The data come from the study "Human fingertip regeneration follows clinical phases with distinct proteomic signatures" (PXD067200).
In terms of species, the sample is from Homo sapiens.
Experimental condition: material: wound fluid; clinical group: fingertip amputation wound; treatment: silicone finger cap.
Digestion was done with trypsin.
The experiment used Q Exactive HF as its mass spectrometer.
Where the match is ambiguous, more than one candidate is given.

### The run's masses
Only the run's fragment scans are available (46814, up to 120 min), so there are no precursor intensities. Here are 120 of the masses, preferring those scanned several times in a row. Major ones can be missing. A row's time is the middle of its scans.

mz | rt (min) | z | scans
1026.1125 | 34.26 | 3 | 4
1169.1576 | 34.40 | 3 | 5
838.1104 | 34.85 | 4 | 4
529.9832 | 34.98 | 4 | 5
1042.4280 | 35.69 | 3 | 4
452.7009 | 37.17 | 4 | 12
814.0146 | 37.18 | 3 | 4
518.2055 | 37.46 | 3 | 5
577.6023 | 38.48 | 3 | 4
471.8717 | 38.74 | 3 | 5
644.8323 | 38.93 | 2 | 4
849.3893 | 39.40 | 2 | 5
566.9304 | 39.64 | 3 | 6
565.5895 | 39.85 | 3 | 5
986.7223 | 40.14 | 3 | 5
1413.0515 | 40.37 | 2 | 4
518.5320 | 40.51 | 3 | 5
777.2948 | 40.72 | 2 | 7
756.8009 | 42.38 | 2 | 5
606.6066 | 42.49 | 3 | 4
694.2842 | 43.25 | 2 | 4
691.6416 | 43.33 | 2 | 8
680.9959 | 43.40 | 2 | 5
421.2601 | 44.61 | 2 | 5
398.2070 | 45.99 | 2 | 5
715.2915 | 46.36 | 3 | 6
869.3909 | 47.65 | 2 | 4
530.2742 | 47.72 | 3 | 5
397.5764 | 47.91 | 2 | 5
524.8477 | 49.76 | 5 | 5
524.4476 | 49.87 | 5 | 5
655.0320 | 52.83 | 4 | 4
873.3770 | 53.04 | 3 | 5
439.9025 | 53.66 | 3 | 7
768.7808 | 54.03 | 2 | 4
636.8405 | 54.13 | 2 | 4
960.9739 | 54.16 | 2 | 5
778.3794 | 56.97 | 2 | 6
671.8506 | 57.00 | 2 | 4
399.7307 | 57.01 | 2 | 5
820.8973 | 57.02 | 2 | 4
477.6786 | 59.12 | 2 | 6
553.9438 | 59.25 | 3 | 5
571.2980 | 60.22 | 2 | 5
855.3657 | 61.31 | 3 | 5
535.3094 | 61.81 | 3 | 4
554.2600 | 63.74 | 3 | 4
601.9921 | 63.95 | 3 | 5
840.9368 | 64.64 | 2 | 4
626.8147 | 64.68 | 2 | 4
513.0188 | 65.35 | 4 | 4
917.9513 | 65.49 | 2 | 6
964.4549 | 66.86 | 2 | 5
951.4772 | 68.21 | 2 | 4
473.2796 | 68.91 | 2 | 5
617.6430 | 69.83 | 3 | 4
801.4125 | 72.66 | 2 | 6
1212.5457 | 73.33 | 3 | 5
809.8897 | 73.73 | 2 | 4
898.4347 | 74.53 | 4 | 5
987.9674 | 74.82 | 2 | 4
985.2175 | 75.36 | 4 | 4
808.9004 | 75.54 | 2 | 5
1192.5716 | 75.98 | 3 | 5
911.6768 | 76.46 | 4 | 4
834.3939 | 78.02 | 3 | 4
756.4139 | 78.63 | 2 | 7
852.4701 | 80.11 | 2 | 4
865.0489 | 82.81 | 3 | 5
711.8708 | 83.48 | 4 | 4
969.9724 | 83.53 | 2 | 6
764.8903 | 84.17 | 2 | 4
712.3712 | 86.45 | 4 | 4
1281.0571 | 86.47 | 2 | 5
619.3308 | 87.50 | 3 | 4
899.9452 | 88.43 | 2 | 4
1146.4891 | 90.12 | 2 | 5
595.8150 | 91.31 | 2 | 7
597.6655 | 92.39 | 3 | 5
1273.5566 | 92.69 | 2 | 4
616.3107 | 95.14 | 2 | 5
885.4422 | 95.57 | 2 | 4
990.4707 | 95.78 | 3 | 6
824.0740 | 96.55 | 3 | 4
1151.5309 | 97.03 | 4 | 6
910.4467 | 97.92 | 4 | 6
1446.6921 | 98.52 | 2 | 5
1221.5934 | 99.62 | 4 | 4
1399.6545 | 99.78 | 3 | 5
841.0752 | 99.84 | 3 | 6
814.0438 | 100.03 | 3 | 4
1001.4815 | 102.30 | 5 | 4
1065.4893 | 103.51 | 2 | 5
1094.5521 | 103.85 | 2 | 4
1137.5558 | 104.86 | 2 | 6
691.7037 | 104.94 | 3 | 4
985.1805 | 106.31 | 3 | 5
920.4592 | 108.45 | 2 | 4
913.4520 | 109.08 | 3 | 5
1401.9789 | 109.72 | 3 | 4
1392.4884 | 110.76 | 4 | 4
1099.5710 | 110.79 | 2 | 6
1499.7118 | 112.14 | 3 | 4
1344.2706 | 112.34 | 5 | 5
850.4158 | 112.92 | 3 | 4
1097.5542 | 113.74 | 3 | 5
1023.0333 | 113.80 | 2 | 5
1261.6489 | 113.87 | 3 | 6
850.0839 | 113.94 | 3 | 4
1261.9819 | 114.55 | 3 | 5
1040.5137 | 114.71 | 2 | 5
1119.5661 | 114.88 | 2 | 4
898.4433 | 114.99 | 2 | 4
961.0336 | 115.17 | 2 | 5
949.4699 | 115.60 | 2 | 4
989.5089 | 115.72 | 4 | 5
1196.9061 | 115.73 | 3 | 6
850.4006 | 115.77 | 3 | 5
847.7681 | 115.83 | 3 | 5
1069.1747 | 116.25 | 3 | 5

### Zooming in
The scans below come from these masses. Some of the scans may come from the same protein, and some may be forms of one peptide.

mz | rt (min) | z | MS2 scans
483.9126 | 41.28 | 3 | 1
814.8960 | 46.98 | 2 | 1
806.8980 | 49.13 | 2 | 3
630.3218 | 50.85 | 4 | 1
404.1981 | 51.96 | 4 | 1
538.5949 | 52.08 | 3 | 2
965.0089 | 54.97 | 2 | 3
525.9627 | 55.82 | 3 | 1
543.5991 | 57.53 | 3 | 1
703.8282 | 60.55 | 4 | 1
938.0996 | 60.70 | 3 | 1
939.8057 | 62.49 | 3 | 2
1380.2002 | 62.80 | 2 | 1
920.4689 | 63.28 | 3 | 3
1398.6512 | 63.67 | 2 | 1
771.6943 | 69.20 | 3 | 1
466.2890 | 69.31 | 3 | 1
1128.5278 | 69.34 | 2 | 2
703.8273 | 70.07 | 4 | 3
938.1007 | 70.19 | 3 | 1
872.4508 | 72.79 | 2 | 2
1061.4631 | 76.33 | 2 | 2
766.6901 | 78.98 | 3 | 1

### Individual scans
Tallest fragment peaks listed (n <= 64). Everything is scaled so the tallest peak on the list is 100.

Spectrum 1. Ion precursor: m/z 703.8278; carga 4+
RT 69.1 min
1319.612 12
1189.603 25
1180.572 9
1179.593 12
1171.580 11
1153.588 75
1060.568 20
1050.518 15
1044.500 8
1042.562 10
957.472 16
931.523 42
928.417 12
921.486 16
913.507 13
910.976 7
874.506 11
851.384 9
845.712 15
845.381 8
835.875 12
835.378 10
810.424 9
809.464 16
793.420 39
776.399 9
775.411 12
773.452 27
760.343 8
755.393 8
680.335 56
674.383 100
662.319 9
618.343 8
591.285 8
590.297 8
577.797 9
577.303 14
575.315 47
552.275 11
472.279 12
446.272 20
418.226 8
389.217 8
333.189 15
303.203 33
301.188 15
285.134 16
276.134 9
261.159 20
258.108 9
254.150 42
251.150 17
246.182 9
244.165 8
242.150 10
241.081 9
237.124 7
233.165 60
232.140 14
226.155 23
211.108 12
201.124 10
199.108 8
Assignments:
y2 +VK 246.182
y3 +G 303.203
y4 +D 418.226
y6 +TV 618.343
y10 1044.500
y11^2 +H 591.285
y16^2 835.378
y17^2 +W 928.417
y22^3 851.384
b2 +LF 261.159
b3 +Q 389.217
b7 957.472
a2 233.165
y16^2 M+1 835.875
Peptide matches:
1) LFQFHFHWGSTNEHGSEH[Oxidation]TVDGVK (prob. 25%)
2) LFQFHFHWGSTNEH[Oxidation]GSEHTVDGVK (prob. 10%)
The fragments leave the site open.
Source protein: Carbonic anhydrase 1 (CA1, P00915), if the peptide is right

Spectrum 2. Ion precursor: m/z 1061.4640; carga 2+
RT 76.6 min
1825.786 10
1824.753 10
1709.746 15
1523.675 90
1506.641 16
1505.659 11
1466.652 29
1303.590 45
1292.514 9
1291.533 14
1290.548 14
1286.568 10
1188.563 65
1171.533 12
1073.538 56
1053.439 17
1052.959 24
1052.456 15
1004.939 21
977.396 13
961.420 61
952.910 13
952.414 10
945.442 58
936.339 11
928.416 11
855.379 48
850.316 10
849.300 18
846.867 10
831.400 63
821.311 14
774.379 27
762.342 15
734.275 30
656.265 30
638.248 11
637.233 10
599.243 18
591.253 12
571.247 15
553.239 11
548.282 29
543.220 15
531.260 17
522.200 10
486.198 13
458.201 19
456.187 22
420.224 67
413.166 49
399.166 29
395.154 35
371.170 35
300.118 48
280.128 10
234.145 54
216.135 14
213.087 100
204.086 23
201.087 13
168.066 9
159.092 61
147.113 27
Assignments:
y1 +K 147.113
y2 +S 234.145
y3 +W 420.224
y4 +Q 548.282
y6 +PE 774.379
y7 +G 831.400
y8 +N 945.442
y9 +K 1073.538
y10 +D 1188.563
y11 +D 1303.590
y12 +Y 1466.652
y13 +G 1523.675
y13^2 762.342
y14 +W 1709.746
y14^2 855.379
y16^2 +PD 961.420
y17^2 +S 1004.939
b2 +[Acetyl]-AS 201.087
b4 +PD 413.166
b5 +W 599.243
b6 +G 656.265
y2-H2O 216.135
y4-NH3 531.260
y8-NH3 928.416
y10-NH3 1171.533
y11-NH3 1286.568
y13-H2O 1505.659
y13-NH3 1506.641
y14-NH3^2 846.867
y16-H2O^2 952.414
y16-NH3^2 952.910
b3-H2O 280.128
b4-H2O 395.154
a5 571.247
parent-H2O^2 1052.456
internal PD 213.087
internal SPD 300.118
internal PDW 399.166
internal PDWG 456.187
internal SPDW 486.198
internal DWGY 522.200
internal PDWGYD 734.275
imm. W 159.092
parent-H2O^2 M+1 1052.959
Peptide matches:
1) [Acetyl]-ASPDWGYDDKNGPEQWSK (prob. 99%)
Source protein: Carbonic anhydrase 1 (CA1, P00915)

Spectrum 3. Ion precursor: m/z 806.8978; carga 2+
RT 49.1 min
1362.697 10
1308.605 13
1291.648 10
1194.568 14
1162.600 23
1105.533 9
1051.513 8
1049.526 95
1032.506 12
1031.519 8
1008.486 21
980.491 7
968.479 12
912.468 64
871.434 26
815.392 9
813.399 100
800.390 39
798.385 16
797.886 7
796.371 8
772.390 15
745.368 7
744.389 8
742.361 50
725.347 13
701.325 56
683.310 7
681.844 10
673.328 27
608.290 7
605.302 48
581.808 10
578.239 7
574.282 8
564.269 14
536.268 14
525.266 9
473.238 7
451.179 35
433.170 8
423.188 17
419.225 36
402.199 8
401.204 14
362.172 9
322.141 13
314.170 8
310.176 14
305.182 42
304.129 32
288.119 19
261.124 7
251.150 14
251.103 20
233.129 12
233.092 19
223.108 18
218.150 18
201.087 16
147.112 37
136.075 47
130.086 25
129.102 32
Assignments:
y1 +K 147.112
y2 +A 218.150
y3 +S 305.182
y4 +N 419.225
y5 +W 605.302
y6 +H 742.361
y7 +A 813.399
y8 +V 912.468
y9 +H 1049.526
y9^2 525.266
y10 +L 1162.600
y10^2 581.808
y11 +E 1291.648
y12 +A 1362.697
y12^2 681.844
b2 +YS 251.103
b3 +A 322.141
b4 +E 451.179
b5 +L 564.269
b6 +H 701.325
b7 +V 800.390
b8 +A 871.434
b9 +H 1008.486
b10 +W 1194.568
b11 +N 1308.605
y1-H2O 129.102
y1-NH3 130.086
y4-NH3 402.199
y7-NH3 796.371
y9-H2O 1031.519
y9-NH3 1032.506
y12-NH3^2 673.328
b2-H2O 233.092
b3-H2O 304.129
b4-H2O 433.170
b6-H2O 683.310
a2 223.108
a4 423.188
a5 536.268
a9 980.491
parent-H2O^2 797.886
parent-NH3^2 798.385
internal AE 201.087
internal LH 251.150
internal SAE 288.119
internal AEL 314.170
internal SAEL 401.204
imm. Y 136.075
Peptide matches:
1) YSAELHVAHWNSAK (prob. 99%)
Source protein: Carbonic anhydrase 1 (CA1, P00915)

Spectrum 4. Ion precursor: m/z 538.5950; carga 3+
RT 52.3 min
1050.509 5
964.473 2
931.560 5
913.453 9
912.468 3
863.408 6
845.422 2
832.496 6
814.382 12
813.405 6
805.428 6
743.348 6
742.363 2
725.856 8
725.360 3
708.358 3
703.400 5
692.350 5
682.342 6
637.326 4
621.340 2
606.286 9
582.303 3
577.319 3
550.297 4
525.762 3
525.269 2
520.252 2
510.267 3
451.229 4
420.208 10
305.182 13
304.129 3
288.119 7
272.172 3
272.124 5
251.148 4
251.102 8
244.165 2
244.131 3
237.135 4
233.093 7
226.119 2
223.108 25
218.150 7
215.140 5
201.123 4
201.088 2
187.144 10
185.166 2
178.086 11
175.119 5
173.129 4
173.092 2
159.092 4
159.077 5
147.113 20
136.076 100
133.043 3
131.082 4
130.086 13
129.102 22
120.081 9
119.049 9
Compared with scan 3, this peptide measures about 0.98 Da heavier. Shared peaks include scan 3's b2, y1, y2 and y3. Moved by the same mass: scan 3's y4 to 420.208, y5 to 606.286, y6 to 743.348, y7 to 814.382, y8 to 913.453.
Assignments:
y1 +K 147.113
y2 +A 218.150
y3 +S 305.182
y4 +N[Deamidated] 420.208
y5 +W 606.286
y6 +H 743.348
y7 +A 814.382
y8 +V 913.453
y9 +H 1050.509
y9^2 525.762
y10^2 +L 582.303
y12^2 +AE 682.342
y13^2 +S 725.856
b2 +YS 251.102
y1-H2O 129.102
y1-NH3 130.086
y2-NH3 201.123
b2-H2O 233.093
b3-H2O 304.129
a2 223.108
internal SA-CO 131.082
internal SA 159.077
internal AE-CO 173.092
internal AE 201.088
internal HV 237.135
internal LH 251.148
internal SAE 288.119
internal AELH 451.229
imm. Y 136.076
imm. W 159.092
Peptide matches:
1) YSAELHVAHWN[Deamidated]SAK (prob. 99%)
Source protein: Carbonic anhydrase 1 (CA1, P00915)

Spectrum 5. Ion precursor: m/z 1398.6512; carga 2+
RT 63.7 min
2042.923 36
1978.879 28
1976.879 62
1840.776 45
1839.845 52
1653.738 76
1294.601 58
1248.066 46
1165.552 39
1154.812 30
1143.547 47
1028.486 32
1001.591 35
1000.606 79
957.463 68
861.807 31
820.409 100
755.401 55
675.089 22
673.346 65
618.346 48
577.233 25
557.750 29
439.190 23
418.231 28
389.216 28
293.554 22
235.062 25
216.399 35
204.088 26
Assignments:
y4 418.231
y6 +TV 618.346
y7 +H 755.401
y10 +GSE 1028.486
y11 +H 1165.552
y12 +E 1294.601
y16 1653.738
y17 +W 1839.845
y18 +H 1976.879
b3 +LFQ 389.216
b5 +FH 673.346
b6 +F 820.409
b7 +H 957.463
b8 +W 1143.547
Peptide matches:
1) LFQFHFHWGSTNEHGSEHTVDGVK (prob. 90%)
Source protein: Carbonic anhydrase 1 (CA1, P00915)

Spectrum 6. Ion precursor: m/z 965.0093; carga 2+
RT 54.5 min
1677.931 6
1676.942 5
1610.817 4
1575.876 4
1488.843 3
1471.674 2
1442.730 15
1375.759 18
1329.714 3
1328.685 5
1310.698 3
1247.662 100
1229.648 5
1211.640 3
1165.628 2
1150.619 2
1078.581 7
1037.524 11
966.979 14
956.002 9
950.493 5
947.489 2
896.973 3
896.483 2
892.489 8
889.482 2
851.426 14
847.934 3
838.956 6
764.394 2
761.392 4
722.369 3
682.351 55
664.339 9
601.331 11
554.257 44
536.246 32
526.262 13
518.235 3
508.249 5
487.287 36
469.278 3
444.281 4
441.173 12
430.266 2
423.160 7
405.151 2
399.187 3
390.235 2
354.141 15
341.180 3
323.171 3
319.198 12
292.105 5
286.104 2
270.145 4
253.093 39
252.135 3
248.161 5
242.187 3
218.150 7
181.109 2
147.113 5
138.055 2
Assignments:
y1 +K 147.113
y2 +A 218.150
y3 +T 319.198
y4 +A 390.235
y5 +P 487.287
y6 +N 601.331
y7 +Y 764.394
y8 +S 851.426
y9 +V 950.493
y10 +S 1037.524
y11 +I 1150.619
y12 +P 1247.662
y13 +K 1375.759
y14 +L 1488.843
y15 +S 1575.876
y17^2 +DT 896.483
b2 +HD 253.093
b3 +T 354.141
b4 +S 441.173
b5 +L 554.257
b6 +K 682.351
b8 +PI 892.489
b10 +SV 1078.581
b11 +S 1165.628
b12 +Y 1328.685
b13 +N 1442.730
b15 +PA 1610.817
y5-H2O 469.278
y12-H2O 1229.648
b4-H2O 423.160
b5-H2O 536.246
b6-H2O 664.339
b7-H2O 761.392
a5 526.262
parent-H2O^2 956.002
internal LK 242.187
internal PAT-H2O 252.135
internal PAT 270.145
internal PATA 341.180
internal TSLK 430.266
Peptide matches:
1) HDTSLKPISVSYNPATAK (prob. 99%)
Source protein: Carbonic anhydrase 1 (CA1, P00915)

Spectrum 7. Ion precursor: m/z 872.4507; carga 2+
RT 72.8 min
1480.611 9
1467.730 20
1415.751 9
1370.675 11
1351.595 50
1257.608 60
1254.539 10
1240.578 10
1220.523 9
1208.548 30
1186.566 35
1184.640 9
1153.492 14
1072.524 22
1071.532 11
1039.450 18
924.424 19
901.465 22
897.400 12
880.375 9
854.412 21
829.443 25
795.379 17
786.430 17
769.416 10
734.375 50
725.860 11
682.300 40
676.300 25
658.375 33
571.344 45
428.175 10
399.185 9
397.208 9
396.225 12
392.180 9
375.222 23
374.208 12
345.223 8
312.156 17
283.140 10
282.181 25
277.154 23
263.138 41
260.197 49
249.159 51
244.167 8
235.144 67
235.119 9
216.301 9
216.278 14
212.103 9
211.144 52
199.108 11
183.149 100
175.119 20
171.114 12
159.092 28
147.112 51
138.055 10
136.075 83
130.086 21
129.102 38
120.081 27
Assignments:
y1 +K 147.112
y2 +I 260.197
y3 +D 375.222
y5 +PV 571.344
y6 +S 658.375
y7 +Q 786.430
y8 +N[Deamidated] 901.465
y10 +GN 1072.524
y11 +N 1186.566
y12 +A 1257.608
y13 +I 1370.675
y14 +P 1467.730
y14^2 734.375
b2 +LY 277.154
b3 +P 374.208
y1-H2O 129.102
y1-NH3 130.086
y7-NH3 769.416
y12-NH3 1240.578
y14-NH3^2 725.860
a2 249.159
internal PI-CO 183.149
internal PI 211.144
internal PIA 282.181
internal PVD 312.156
internal PIAN 396.225
internal SPVD 399.185
internal N[Deamidated]QSP 428.175
imm. Y 136.075
Peptide matches:
1) LYPIANGNN[Deamidated]QSPVDIK (prob. 95%)
Source protein: Carbonic anhydrase 1 (CA1, P00915)

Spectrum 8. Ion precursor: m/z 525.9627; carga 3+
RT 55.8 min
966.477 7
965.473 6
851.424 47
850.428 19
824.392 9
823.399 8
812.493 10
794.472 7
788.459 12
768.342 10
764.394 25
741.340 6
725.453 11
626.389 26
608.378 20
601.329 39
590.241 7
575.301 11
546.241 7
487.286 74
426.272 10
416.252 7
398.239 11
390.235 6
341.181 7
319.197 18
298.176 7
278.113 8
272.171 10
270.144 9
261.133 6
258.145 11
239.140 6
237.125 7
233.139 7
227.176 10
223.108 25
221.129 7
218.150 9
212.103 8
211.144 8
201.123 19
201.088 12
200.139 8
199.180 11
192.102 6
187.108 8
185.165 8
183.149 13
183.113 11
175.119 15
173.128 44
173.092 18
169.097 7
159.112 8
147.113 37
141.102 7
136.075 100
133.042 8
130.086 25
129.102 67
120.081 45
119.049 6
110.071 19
Against scan 6, this peptide measures about 353.14 Da lighter. Shared peaks include scan 6's y1, y2, y3, y4, y5, y6, y7 and y8. Moved by the same mass: scan 6's b5 to 201.123 (b2 here), b10 to 725.453 (b7 here), b11 to 812.493 (b8 here).
Assignments:
y1 +K 147.113
y2 +A 218.150
y3 +T 319.197
y4 +A 390.235
y5 +P 487.286
y6 +N 601.329
y7 +Y 764.394
y8 +S 851.424
b2 +SL 201.123
b4 +KP 426.272
b6 +IS 626.389
b7 +V 725.453
b8 +S 812.493
y1-H2O 129.102
y1-NH3 130.086
y2-H2O 200.139
y4-NH3^2 187.108
b2-H2O 183.113
b6-H2O 608.378
b8-H2O 794.472
b8-NH3^2 398.239
a2 173.128
internal PA-CO 141.102
internal PA 169.097
internal AT 173.092
internal PI-CO 183.149
internal PI 211.144
internal NP 212.103
internal PAT 270.144
internal YN 278.113
internal PIS 298.176
internal PATA 341.181
imm. Y 136.075
Peptide matches:
1) SLKPISVSYNPATAK (prob. 99%)
Source protein: Carbonic anhydrase 1 (CA1, P00915)

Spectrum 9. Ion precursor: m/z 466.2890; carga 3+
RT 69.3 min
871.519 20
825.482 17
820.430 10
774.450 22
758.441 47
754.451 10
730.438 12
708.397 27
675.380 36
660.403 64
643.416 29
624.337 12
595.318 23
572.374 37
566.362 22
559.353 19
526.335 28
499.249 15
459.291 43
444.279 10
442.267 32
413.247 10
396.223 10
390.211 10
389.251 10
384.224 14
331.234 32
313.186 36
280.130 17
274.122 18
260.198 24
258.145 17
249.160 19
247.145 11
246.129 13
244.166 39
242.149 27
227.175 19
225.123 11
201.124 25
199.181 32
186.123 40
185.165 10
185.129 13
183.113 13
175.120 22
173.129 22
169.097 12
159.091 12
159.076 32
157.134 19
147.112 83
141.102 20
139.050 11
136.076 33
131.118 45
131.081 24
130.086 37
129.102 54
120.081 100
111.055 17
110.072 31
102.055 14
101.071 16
Assignments:
y1 +K 147.112
y2 +I 260.198
y3 +A 331.234
y4 +Q 459.291
y5 +L 572.374
y6 +A 643.416
y7 +D 758.441
y8 +L 871.519
b2 +LQ 242.149
b4 +K[Carbamidomethyl]V 526.335
b6 +LD 754.451
b7 +A 825.482
b7^2 413.247
y1-H2O 129.102
y1-NH3 130.086
y4-NH3 442.267
b2-NH3 225.123
internal ALQ 313.186
internal ALQA 384.224
imm. Q 101.071
Peptide matches:
1) LQK[Carbamidomethyl]VLDALQAIK (prob. 75%)
Source protein: Carbonic anhydrase 1 (CA1, P00915), if the peptide is right

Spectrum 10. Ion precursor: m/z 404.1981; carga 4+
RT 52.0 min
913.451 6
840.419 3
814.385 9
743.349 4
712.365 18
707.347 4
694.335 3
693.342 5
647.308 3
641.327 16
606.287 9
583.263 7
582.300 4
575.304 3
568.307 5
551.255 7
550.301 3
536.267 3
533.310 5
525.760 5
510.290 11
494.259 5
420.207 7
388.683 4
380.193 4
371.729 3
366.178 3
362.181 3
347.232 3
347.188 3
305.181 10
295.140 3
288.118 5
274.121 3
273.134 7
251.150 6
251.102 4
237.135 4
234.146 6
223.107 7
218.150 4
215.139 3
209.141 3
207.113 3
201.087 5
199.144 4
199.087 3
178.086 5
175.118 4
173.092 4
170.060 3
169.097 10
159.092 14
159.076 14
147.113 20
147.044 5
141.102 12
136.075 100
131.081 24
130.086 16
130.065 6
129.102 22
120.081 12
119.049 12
Same neutral mass as scan 4, at another charge and at about the same time. Recurring here: scan 4's y3, y4, y5, y6, y7, y8, y9^2 and y10^2.
Assignments:
y1 +K 147.113
y2 +A 218.150
y3 +S 305.181
y4 +N[Deamidated] 420.207
y5 +W 606.287
y6 +H 743.349
y7 +A 814.385
y8 +V 913.451
y9^2 +H 525.760
y10^2 +L 582.300
b2 +YS 251.102
y1-H2O 129.102
y1-NH3 130.086
a2 223.107
internal SA-CO 131.081
internal SA 159.076
internal AE-CO 173.092
internal AE 201.087
internal HV-CO 209.141
internal HV 237.135
internal LH 251.150
internal SAE 288.118
internal ELH-H2O 362.181
internal ELH 380.193
imm. Y 136.075
imm. W 159.092
Peptide matches:
1) YSAELHVAHWN[Deamidated]SAK (prob. 99%)
Source protein: Carbonic anhydrase 1 (CA1, P00915)

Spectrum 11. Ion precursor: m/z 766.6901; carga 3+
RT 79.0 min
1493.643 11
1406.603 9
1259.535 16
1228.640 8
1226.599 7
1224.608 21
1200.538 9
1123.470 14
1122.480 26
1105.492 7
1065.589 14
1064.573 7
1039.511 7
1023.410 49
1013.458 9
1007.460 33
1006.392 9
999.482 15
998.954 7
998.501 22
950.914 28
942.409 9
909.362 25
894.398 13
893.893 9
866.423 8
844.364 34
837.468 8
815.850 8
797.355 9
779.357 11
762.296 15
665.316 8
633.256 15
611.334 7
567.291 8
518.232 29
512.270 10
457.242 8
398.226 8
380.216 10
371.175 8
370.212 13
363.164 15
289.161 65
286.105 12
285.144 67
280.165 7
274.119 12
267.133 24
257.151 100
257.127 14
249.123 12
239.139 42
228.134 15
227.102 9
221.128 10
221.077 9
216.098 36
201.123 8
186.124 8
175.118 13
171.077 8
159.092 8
Assignments:
y1 +R 175.118
y2 +N 289.161
y4 +ND 518.232
y5 +D 633.256
y6 +E 762.296
y7 +F 909.362
y8 +N 1023.410
y9 +V 1122.480
y10 +H 1259.535
y11 +F 1406.603
y12 +S 1493.643
y13^2 +H 815.850
y14^2 +G 844.364
y15^2 +V 893.893
y16^2 +N 950.914
y17^2 +I 1007.460
b2 +[Acetyl]-EI 285.144
b3 +I 398.226
b4 +N 512.270
b5 +V 611.334
b9 1039.511
y8-NH3 1006.392
y16-NH3^2 942.409
y17-NH3^2 998.954
b2-H2O 267.133
b3-H2O 380.216
a2 257.151
internal IN 228.134
y15^2 M+1 894.398
Peptide matches:
1) [Acetyl]-EIINVGHSFHVNFEDNDNR (prob. 75%)
Source protein: Carbonic anhydrase 1 (CA1, P00915), if the peptide is right

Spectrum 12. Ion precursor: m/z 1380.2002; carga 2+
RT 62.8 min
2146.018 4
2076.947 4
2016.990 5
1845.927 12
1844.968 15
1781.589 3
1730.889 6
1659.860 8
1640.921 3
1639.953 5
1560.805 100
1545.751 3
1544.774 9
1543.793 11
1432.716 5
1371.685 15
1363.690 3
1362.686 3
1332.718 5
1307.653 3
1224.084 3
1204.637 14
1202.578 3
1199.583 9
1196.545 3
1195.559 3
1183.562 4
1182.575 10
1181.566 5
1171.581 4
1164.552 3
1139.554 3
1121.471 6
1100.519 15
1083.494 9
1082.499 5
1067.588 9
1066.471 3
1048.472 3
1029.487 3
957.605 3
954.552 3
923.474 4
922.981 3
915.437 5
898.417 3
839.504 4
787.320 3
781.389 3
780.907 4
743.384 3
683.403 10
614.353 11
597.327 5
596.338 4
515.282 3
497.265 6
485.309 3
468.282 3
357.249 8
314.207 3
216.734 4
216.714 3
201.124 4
Assignments:
y3 +PLK 357.249
y4 +Q 485.309
y6 +PT 683.403
y7 +R 839.504
y9 +NN 1067.588
y10 +H 1204.637
y11 +Q 1332.718
y13 +PM 1560.805
y13^2 780.907
y14 +V 1659.860
y15 +A 1730.889
y16 +N 1844.968
y16^2 922.981
y18 +GD 2016.990
y19 +E 2146.018
b2 +SL 201.124
b3 +L 314.207
b5 +SN 515.282
b6 +V 614.353
b7 +E 743.384
b9 +GD 915.437
b10 +N 1029.487
b11 +A 1100.519
b12 +V 1199.583
b19 2076.947
y4-NH3 468.282
y13-NH3 1543.793
y21-NH3^2 1171.581
b5-H2O 497.265
b6-H2O 596.338
b6-NH3 597.327
b9-NH3 898.417
b11-H2O 1082.499
b11-NH3 1083.494
b12-H2O 1181.566
b12-NH3 1182.575
parent-NH3^2 1371.685
Peptide matches:
1) SLLSNVEGDNAVPMQHNNRPTQPLK (prob. 99%)
Source protein: Carbonic anhydrase 1 (CA1, P00915)

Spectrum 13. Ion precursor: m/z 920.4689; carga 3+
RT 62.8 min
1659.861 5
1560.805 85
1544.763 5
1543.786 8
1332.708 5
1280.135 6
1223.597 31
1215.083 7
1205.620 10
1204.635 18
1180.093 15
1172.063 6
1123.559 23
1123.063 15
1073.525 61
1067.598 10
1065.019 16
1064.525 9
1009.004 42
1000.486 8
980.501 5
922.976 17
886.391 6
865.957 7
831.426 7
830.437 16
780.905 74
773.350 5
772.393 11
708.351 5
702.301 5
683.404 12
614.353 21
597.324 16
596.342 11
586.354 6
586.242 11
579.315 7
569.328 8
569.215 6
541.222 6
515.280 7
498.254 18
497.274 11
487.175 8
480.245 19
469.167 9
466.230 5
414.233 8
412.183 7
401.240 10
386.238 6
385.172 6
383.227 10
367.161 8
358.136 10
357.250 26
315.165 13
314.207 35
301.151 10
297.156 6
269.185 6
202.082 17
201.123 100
The same neutral mass as scan 12, at another charge and at about the same time. Recurring here: scan 12's y6, y9, y10, y11, y13, y13^2, y14 and y16^2.
Assignments:
y3 +PLK 357.250
y5 +TQ 586.354
y6 +P 683.404
y9 +NNR 1067.598
y10 +H 1204.635
y11 +Q 1332.708
y13 +PM 1560.805
y13^2 780.905
y14 +V 1659.861
y14^2 830.437
y15^2 +A 865.957
y16^2 +N 922.976
y17^2 +D 980.501
y18^2 +G 1009.004
y19^2 +E 1073.525
y20^2 +V 1123.063
y21^2 +N 1180.093
y22^2 +S 1223.597
y23^2 +L 1280.135
b2 +SL 201.123
b3 +L 314.207
b4 +S 401.240
b5 +N 515.280
b6 +V 614.353
y5-NH3 569.328
y13-NH3 1543.786
y13-NH3^2 772.393
y18-NH3^2 1000.486
y19-H2O^2 1064.525
y19-NH3^2 1065.019
y22-NH3^2 1215.083
b4-H2O 383.227
b5-H2O 497.274
b5-NH3 498.254
b6-H2O 596.342
b6-NH3 597.324
internal SN 202.082
internal LSN-H2O 297.156
internal SNV 301.151
internal LSN 315.165
internal GDNA 358.136
internal LSNV 414.233
y20^2 M+1 1123.559
Peptide matches:
1) SLLSNVEGDNAVPMQHNNRPTQPLK (prob. 99%)
Source protein: Carbonic anhydrase 1 (CA1, P00915)

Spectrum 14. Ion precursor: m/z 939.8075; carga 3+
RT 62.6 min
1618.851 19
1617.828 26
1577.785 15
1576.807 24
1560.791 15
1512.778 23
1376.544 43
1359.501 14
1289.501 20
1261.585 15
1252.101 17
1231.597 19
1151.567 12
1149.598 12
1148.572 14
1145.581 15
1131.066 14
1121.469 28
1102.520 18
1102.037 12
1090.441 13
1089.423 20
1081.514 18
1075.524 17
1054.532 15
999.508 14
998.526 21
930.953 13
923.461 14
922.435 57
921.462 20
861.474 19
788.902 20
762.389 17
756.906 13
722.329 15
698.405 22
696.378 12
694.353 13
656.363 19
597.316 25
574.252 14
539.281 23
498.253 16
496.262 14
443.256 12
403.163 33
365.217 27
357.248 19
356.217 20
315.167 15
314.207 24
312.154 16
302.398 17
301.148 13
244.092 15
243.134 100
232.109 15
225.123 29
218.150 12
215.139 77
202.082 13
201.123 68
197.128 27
Assignments:
y3 +PLK 357.248
y13 1576.807
y13^2 788.902
y19^2 1081.514
y20^2 +V 1131.066
y22^2 +SN 1231.597
b2 +[Acetyl]-SL 243.134
b3 +L 356.217
b4 +S 443.256
b6 +NV 656.363
y13-CH4SO^2 756.906
b2-H2O 225.123
b5-H2O 539.281
a2 215.139
internal LLS 314.207
internal LSN 315.167
Peptide matches:
1) [Acetyl]-SLLSNVEGDNAVPM[Oxidation]QHNNRPTQPLK (prob. 35%)
Source protein: Carbonic anhydrase 1 (CA1, P00915), if the peptide is right

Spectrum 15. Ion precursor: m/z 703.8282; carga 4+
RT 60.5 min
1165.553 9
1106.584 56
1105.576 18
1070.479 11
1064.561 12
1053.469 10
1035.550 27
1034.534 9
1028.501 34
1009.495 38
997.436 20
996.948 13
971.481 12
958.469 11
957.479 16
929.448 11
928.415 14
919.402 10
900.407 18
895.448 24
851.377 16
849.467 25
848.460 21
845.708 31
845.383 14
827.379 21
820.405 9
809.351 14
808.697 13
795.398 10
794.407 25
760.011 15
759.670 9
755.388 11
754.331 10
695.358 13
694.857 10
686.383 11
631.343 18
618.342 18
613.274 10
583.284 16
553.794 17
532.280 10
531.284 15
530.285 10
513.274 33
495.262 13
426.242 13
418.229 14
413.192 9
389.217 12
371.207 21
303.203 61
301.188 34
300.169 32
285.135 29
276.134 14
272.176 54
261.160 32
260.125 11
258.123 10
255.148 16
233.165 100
Compared with scan 5, this peptide measures about 16.00 Da heavier. Recurring here: scan 5's b3, b6, b7, y4, y6, y10 and y11.
Assignments:
y3 +GVK 303.203
y4 +D 418.229
y6 +TV 618.342
y9 +SEH 971.481
y10 +G 1028.501
y11 +H 1165.553
y11^2 583.284
y16^2 827.379
y17^2 +W[Oxidation] 928.415
y18^2 +H 996.948
y19^2 +F 1070.479
y20^3 +H 759.670
y21^3 +F 808.697
y22^3 +Q 851.377
y23^3 +F 900.407
b2 +LF 261.160
b3 +Q 389.217
b6 +FHF 820.405
b7 +H 957.479
y17-H2O^2 919.402
b3-H2O 371.207
a2 233.165
internal QFH 413.192
y20^3 M+1 760.011
Peptide matches:
1) LFQFHFHW[Oxidation]GSTNEHGSEHTVDGVK (prob. 90%)
Source protein: Carbonic anhydrase 1 (CA1, P00915)

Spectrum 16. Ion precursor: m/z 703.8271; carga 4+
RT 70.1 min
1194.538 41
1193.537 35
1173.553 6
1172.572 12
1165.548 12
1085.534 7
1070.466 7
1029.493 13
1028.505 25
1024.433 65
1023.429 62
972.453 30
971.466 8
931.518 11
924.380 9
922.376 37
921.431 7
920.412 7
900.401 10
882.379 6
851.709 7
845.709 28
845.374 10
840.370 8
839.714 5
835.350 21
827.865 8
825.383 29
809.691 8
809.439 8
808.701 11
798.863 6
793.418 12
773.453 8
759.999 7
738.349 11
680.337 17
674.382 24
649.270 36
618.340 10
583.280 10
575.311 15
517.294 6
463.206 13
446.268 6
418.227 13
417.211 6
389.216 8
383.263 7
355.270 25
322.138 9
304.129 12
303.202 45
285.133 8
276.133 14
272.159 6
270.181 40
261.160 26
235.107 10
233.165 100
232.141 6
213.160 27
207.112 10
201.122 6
Assignments:
y3 +GVK 303.202
y4 +D 418.227
y5 +V 517.294
y6 +T 618.340
y9 +SEH 971.466
y10 +G 1028.505
y11 +H 1165.548
y11^2 583.280
y15^2 798.863
y17^2 +WG 920.412
y19^2 +FH[Oxidation] 1070.466
y21^3 +FH 808.701
y23^3 +FQ 900.401
b2 +LF 261.160
b3 +Q 389.216
a2 233.165
Peptide matches:
1) LFQFHFH[Oxidation]WGSTNEHGSEHTVDGVK (prob. 40%)
2) LFQFH[Oxidation]FHWGSTNEHGSEHTVDGVK (prob. 20%)
3) LFQFHFHW[Oxidation]GSTNEHGSEHTVDGVK (prob. 10%)
The fragments leave the site open.
Source protein: Carbonic anhydrase 1 (CA1, P00915), if the peptide is right

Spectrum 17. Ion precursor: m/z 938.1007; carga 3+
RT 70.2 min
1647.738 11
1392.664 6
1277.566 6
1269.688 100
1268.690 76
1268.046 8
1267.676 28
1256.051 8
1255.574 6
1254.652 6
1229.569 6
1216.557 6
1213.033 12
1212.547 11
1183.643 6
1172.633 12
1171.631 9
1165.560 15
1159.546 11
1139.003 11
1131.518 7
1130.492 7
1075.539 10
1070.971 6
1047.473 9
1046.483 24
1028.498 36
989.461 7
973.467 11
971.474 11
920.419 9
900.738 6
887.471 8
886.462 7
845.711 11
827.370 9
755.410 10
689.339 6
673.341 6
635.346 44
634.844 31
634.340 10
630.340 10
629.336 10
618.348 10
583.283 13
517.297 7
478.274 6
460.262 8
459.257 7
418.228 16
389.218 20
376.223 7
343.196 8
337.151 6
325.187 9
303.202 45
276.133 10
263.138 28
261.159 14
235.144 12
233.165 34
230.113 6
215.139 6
Assignments:
y3 +GVK 303.202
y4 +D 418.228
y5 +V 517.297
y6 +T 618.348
y7 +H 755.410
y9 +SE 971.474
y10 +G 1028.498
y11 +H 1165.560
y11^2 583.283
y16^2 827.370
y17^2 +W 920.419
y20^2 +H[Oxidation]FH 1139.003
y21^2 +F 1212.547
b2 +LF 261.159
b3 +Q 389.218
b5 +FH[Oxidation] 689.339
b7 +FH 973.467
b8 +W 1159.546
b9 +G 1216.557
b13 1647.738
y12-NH3 1277.566
y20-NH3^2 1130.492
y22-NH3^2 1268.046
a2 233.165
Peptide matches:
1) LFQFH[Oxidation]FHWGSTNEHGSEHTVDGVK (prob. 45%)
2) LFQFHFH[Oxidation]WGSTNEHGSEHTVDGVK (prob. 25%)
The fragments leave the site open.
Source protein: Carbonic anhydrase 1 (CA1, P00915), if the peptide is right

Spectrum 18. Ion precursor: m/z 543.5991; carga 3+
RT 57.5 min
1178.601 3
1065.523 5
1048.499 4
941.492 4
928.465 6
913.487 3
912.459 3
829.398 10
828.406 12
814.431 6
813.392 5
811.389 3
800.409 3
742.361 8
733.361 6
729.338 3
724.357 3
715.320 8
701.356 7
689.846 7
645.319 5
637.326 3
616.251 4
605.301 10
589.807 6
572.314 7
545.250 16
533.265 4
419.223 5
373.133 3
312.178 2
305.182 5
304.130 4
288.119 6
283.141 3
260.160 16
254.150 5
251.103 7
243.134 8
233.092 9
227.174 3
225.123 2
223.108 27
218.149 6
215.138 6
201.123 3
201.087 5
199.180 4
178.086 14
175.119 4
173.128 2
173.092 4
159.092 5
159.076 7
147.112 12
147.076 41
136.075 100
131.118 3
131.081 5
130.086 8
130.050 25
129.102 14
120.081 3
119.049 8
Against scan 3, the neutral mass is about 15.99 Da heavier. Recurring here: that scan's y1, y2, y3, y4, y5, y6, y7 and y8. Shifted by that mass, divided by the ion's charge: scan 3's y9 to 1065.523, y9^2 to 533.265, y10 to 1178.601, y10^2 to 589.807, y12^2 to 689.846.
Assignments:
y1 +K 147.112
y2 +A 218.149
y3 +S 305.182
y4 +N 419.223
y5 +W 605.301
y6 +H 742.361
y7 +A 813.392
y8 +V 912.459
y9 +H[Oxidation] 1065.523
y9^2 533.265
y10 +L 1178.601
y10^2 589.807
y12^2 +AE 689.846
y13^2 +S 733.361
b2 +YS 251.103
y1-H2O 129.102
y1-NH3 130.086
y2-NH3 201.123
y6-H2O 724.357
y9-NH3 1048.499
y11-H2O^2 645.319
b2-H2O 233.092
b3-H2O 304.130
a2 223.108
internal SA-CO 131.081
internal SA 159.076
internal AE-CO 173.092
internal AE 201.087
internal EL-CO 215.138
internal EL-H2O 225.123
internal EL 243.134
internal SAE 288.119
imm. Y 136.075
imm. W 159.092
Peptide matches:
1) YSAELH[Oxidation]VAHWNSAK (prob. 55%)
2) YSAELHVAH[Oxidation]WNSAK (prob. 5%)
The fragments leave the site open.
Source protein: Carbonic anhydrase 1 (CA1, P00915), if the peptide is right

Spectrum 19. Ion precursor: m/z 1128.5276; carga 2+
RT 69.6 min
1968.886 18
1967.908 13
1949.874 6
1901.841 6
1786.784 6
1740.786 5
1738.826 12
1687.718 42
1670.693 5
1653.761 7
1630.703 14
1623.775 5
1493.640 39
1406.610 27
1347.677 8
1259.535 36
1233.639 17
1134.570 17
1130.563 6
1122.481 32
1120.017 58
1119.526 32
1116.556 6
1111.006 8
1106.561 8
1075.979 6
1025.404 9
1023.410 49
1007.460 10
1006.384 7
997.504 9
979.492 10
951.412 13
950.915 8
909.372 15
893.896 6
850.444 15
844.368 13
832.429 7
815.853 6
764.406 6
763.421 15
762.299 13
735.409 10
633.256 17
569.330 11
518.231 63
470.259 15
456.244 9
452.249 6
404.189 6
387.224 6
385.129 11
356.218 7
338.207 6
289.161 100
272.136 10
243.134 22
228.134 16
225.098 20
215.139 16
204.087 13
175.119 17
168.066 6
Assignments:
y1 +R 175.119
y2 +N 289.161
y3 +D 404.189
y4 +N 518.231
y5 +D 633.256
y6 +E 762.299
y7 +F 909.372
y8 +N 1023.410
y9 +V 1122.481
y10 +H 1259.535
y11 +F 1406.610
y12 +S 1493.640
y13 +H 1630.703
y13^2 815.853
y14 +G 1687.718
y14^2 844.368
y15 +V 1786.784
y15^2 893.896
y16^2 +N 950.915
y17^2 +I 1007.460
b2 +EI 243.134
b3 +I 356.218
b4 +N 470.259
b5 +V 569.330
b8 +GHS 850.444
b9 +F 997.504
b10 +H 1134.570
b11 +V 1233.639
b12 +N 1347.677
b14 +FE 1623.775
b15 +D 1738.826
b17 +ND 1967.908
y2-NH3 272.136
y8-NH3 1006.384
y14-NH3 1670.693
b3-H2O 338.207
b4-H2O 452.249
b8-H2O 832.429
b9-H2O 979.492
b10-H2O 1116.556
b17-H2O 1949.874
a2 215.139
parent-H2O^2 1119.526
parent-NH3^2 1120.017
internal HS 225.098
internal IN 228.134
y16^2 M+1 951.412
Peptide matches:
1) EIINVGHSFHVNFEDNDNR (prob. 99%)
Source protein: Carbonic anhydrase 1 (CA1, P00915)

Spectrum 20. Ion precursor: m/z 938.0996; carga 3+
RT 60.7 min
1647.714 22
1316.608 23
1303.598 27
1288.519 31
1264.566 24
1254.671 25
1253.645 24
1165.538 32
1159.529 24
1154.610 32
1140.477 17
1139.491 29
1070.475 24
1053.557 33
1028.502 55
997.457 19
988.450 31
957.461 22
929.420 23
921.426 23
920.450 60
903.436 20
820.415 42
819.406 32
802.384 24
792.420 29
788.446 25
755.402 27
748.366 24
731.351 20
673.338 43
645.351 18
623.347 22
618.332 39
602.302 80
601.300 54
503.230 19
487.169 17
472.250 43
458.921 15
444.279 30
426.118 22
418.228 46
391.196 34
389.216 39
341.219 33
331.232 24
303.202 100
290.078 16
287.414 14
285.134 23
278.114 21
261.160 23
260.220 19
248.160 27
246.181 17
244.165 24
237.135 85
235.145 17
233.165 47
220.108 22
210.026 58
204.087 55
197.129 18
Same neutral mass as scan 15, at another charge and at about the same time. Shared peaks include that scan's b3, b6, b7, y3, y4, y10, y11 and y19^2.
Assignments:
y2 +VK 246.181
y3 +G 303.202
y4 +D 418.228
y7 +HTV 755.402
y10 +GSE 1028.502
y11 +H 1165.538
y19^2 1070.475
b2 +LF 261.160
b3 +Q 389.216
b5 +FH 673.338
b6 +F 820.415
b7 +H 957.461
b8 +W[Oxidation] 1159.529
b10 +GS 1303.598
b13 +TNE 1647.714
b15^2 +HG 921.426
b19-H2O^2 1139.491
a2 233.165
a5 645.351
a6 792.420
Peptide matches:
1) LFQFHFHW[Oxidation]GSTNEHGSEHTVDGVK (prob. 70%)
Source protein: Carbonic anhydrase 1 (CA1, P00915), if the peptide is right

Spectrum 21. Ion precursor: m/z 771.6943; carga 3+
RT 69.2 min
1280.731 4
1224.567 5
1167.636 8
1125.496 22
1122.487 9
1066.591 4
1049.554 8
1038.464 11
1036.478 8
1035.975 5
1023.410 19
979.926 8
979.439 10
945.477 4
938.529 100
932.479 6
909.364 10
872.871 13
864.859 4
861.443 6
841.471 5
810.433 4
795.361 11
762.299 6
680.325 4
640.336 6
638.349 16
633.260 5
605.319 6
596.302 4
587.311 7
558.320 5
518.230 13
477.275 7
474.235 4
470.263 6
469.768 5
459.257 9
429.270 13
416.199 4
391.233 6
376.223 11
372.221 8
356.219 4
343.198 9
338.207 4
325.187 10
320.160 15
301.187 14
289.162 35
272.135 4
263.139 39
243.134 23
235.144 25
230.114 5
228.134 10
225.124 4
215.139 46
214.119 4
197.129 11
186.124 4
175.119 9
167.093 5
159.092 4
Assignments:
y1 +R 175.119
y2 +N 289.162
y4 +ND 518.230
y5 +D 633.260
y6 +E 762.299
y7 +F 909.364
y8 +N 1023.410
y9 +V 1122.487
y14^2 872.871
y16^2 +NV 979.439
y17^2 +I 1035.975
b2 +EI 243.134
b3 +I 356.219
b4 +N 470.263
b10^2 596.302
y2-NH3 272.135
b2-H2O 225.124
b3-H2O 338.207
a2 215.139
y17^2 M+1 1036.478
Peptide matches:
1) EIINVGH[Carbamidomethyl]SFHVNFEDNDNR (prob. 35%)
2) EIINVGHSFH[Carbamidomethyl]VNFEDNDNR (prob. 35%)
The fragments leave the site open.
Source protein: Carbonic anhydrase 1 (CA1, P00915), if the peptide is right

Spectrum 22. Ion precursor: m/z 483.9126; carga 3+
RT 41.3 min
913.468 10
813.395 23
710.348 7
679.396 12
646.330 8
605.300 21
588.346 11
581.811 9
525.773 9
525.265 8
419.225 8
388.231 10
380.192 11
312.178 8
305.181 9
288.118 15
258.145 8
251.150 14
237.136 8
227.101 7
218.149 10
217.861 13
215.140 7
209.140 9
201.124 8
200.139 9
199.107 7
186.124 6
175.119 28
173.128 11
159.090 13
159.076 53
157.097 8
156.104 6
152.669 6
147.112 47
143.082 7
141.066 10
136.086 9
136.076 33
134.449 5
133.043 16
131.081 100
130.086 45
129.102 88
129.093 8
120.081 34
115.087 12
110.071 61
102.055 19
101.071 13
Against scan 3, this peptide measures about 163.07 Da lighter. Shared peaks include that scan's y1, y2, y3, y4, y5, y7, y9^2 and y10^2. Moved by the same mass: scan 3's b3 to 159.076 (b2 here), b4 to 288.118 (b3 here).
Assignments:
y1 +K 147.112
y2 +A 218.149
y3 +S 305.181
y4 +N 419.225
y5 +W 605.300
y7 +AH 813.395
y9^2 +HV 525.265
y10^2 +L 581.811
y11^2 +E 646.330
b2 +SA 159.076
b3 +E 288.118
y1-H2O 129.102
y1-NH3 130.086
y2-H2O 200.139
y2-NH3 201.124
b2-H2O 141.066
a2 131.081
internal HV-CO 209.140
internal HV 237.136
internal LH 251.150
internal ELH 380.192
imm. E 102.055
imm. H 110.071
imm. W 159.090
Peptide matches:
1) SAELHVAHWNSAK (prob. 99%)
Source protein: Carbonic anhydrase 1 (CA1, P00915)

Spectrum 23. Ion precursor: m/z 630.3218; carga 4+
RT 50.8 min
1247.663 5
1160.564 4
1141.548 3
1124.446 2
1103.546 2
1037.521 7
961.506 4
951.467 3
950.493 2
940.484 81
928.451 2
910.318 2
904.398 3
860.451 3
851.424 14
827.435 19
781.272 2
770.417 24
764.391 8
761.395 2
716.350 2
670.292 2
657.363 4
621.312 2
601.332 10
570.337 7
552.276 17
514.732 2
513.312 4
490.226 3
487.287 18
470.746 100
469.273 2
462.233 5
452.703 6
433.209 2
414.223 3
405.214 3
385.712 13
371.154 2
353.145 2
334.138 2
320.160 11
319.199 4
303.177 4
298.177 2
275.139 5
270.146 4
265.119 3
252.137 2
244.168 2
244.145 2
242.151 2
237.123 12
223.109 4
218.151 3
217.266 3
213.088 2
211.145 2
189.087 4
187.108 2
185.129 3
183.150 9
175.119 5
Assignments:
y2 +AK 218.151
y3 +T 319.199
y5 +PA 487.287
y5^2 244.145
y6 +N 601.332
y7 +Y 764.391
y8 +S 851.424
y9 +V 950.493
y10 +S 1037.521
y12 +PI 1247.663
b2 +TS 189.087
y4-NH3^2 187.108
y5-H2O 469.273
Peptide matches:
1) TSETK[Carbamyl]HDTSLKPISVSYNPATAK (prob. 40%)
2) TSETKHDTSLK[Carbamyl]PISVSYNPATAK (prob. 30%)
3) [Carbamyl]-TSETKHDTSLKPISVSYNPATAK (prob. 10%)
The fragments leave the site open.
Source protein: Carbonic anhydrase 1 (CA1, P00915), if the peptide is right

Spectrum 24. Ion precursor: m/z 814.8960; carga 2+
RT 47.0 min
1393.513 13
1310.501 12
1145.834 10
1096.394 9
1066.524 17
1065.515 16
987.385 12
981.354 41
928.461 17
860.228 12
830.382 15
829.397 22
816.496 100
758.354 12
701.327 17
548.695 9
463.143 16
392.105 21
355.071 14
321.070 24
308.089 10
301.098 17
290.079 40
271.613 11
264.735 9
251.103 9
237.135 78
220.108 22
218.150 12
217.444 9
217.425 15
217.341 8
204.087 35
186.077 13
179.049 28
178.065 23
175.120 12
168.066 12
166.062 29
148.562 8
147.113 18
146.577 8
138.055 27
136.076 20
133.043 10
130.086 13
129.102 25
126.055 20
Relative to scan 3, this peptide measures about 16.00 Da heavier. The peaks in common include scan 3's b2, b6, y1 and y2. Moved by the same mass: scan 3's y6 to 758.354, y7 to 829.397, y8 to 928.461, y9 to 1065.515.
Assignments:
y1 +K 147.113
y2 +A 218.150
y6 758.354
y7 +A 829.397
y8 +V 928.461
y9 +H 1065.515
b2 +YS 251.103
b6 701.327
y1-H2O 129.102
y1-NH3 130.086
imm. Y 136.076
y9 M+1 1066.524
Peptide matches:
1) YSAELHVAHW[Oxidation]NSAK (prob. 50%)
2) YSAELHVAH[Oxidation]WNSAK (prob. 25%)
The fragments leave the site open.
Source protein: Carbonic anhydrase 1 (CA1, P00915), if the peptide is right

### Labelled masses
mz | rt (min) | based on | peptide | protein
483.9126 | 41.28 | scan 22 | SAELHVAHWNSAK | CA1
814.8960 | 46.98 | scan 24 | YSAELHVAHW[Oxidation]NSAK (uncertain) | CA1, if the peptide is right
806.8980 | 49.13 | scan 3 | YSAELHVAHWNSAK | CA1
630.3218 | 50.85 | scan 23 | TSETK[Carbamyl]HDTSLKPISVSYNPATAK (only a guess) | CA1, if the peptide is right
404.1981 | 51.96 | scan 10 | YSAELHVAHWN[Deamidated]SAK | CA1
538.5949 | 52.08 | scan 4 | YSAELHVAHWN[Deamidated]SAK | CA1
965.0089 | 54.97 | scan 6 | HDTSLKPISVSYNPATAK | CA1
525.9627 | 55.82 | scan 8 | SLKPISVSYNPATAK | CA1
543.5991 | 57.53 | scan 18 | YSAELH[Oxidation]VAHWNSAK (uncertain) | CA1, if the peptide is right
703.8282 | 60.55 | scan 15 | LFQFHFHW[Oxidation]GSTNEHGSEHTVDGVK | CA1
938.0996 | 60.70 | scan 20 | LFQFHFHW[Oxidation]GSTNEHGSEHTVDGVK (uncertain) | CA1, if the peptide is right
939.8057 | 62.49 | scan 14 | [Acetyl]-SLLSNVEGDNAVPM[Oxidation]QHNNRPTQPLK (only a guess) | CA1, if the peptide is right
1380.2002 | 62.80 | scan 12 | SLLSNVEGDNAVPMQHNNRPTQPLK | CA1
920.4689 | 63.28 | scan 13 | SLLSNVEGDNAVPMQHNNRPTQPLK | CA1
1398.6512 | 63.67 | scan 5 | LFQFHFHWGSTNEHGSEHTVDGVK | CA1
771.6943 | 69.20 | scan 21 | EIINVGH[Carbamidomethyl]SFHVNFEDNDNR (only a guess) | CA1, if the peptide is right
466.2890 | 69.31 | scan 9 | LQK[Carbamidomethyl]VLDALQAIK (uncertain) | CA1, if the peptide is right
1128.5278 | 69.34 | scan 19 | EIINVGHSFHVNFEDNDNR | CA1
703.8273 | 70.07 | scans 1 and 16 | LFQFHFH[Oxidation]WGSTNEHGSEHTVDGVK (only a guess) | CA1, if the peptide is right
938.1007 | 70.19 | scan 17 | LFQFH[Oxidation]FHWGSTNEHGSEHTVDGVK (only a guess) | CA1, if the peptide is right
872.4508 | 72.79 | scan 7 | LYPIANGNN[Deamidated]QSPVDIK | CA1
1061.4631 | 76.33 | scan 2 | [Acetyl]-ASPDWGYDDKNGPEQWSK | CA1
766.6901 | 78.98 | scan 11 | [Acetyl]-EIINVGHSFHVNFEDNDNR (uncertain) | CA1, if the peptide is right

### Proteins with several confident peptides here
- Scans 2, 3, 4, 5, 6, 7, 8, 10, 12, 13, 15, 19 and 22: 9 peptides of Carbonic anhydrase 1 (CA1, P00915). These scans cover residues 2-35, 41-77, 91-128 and 229-253 of its 261 residues. Scans 1, 9, 11, 14, 16, 17, 18, 20, 21, 23 and 24 may belong here too.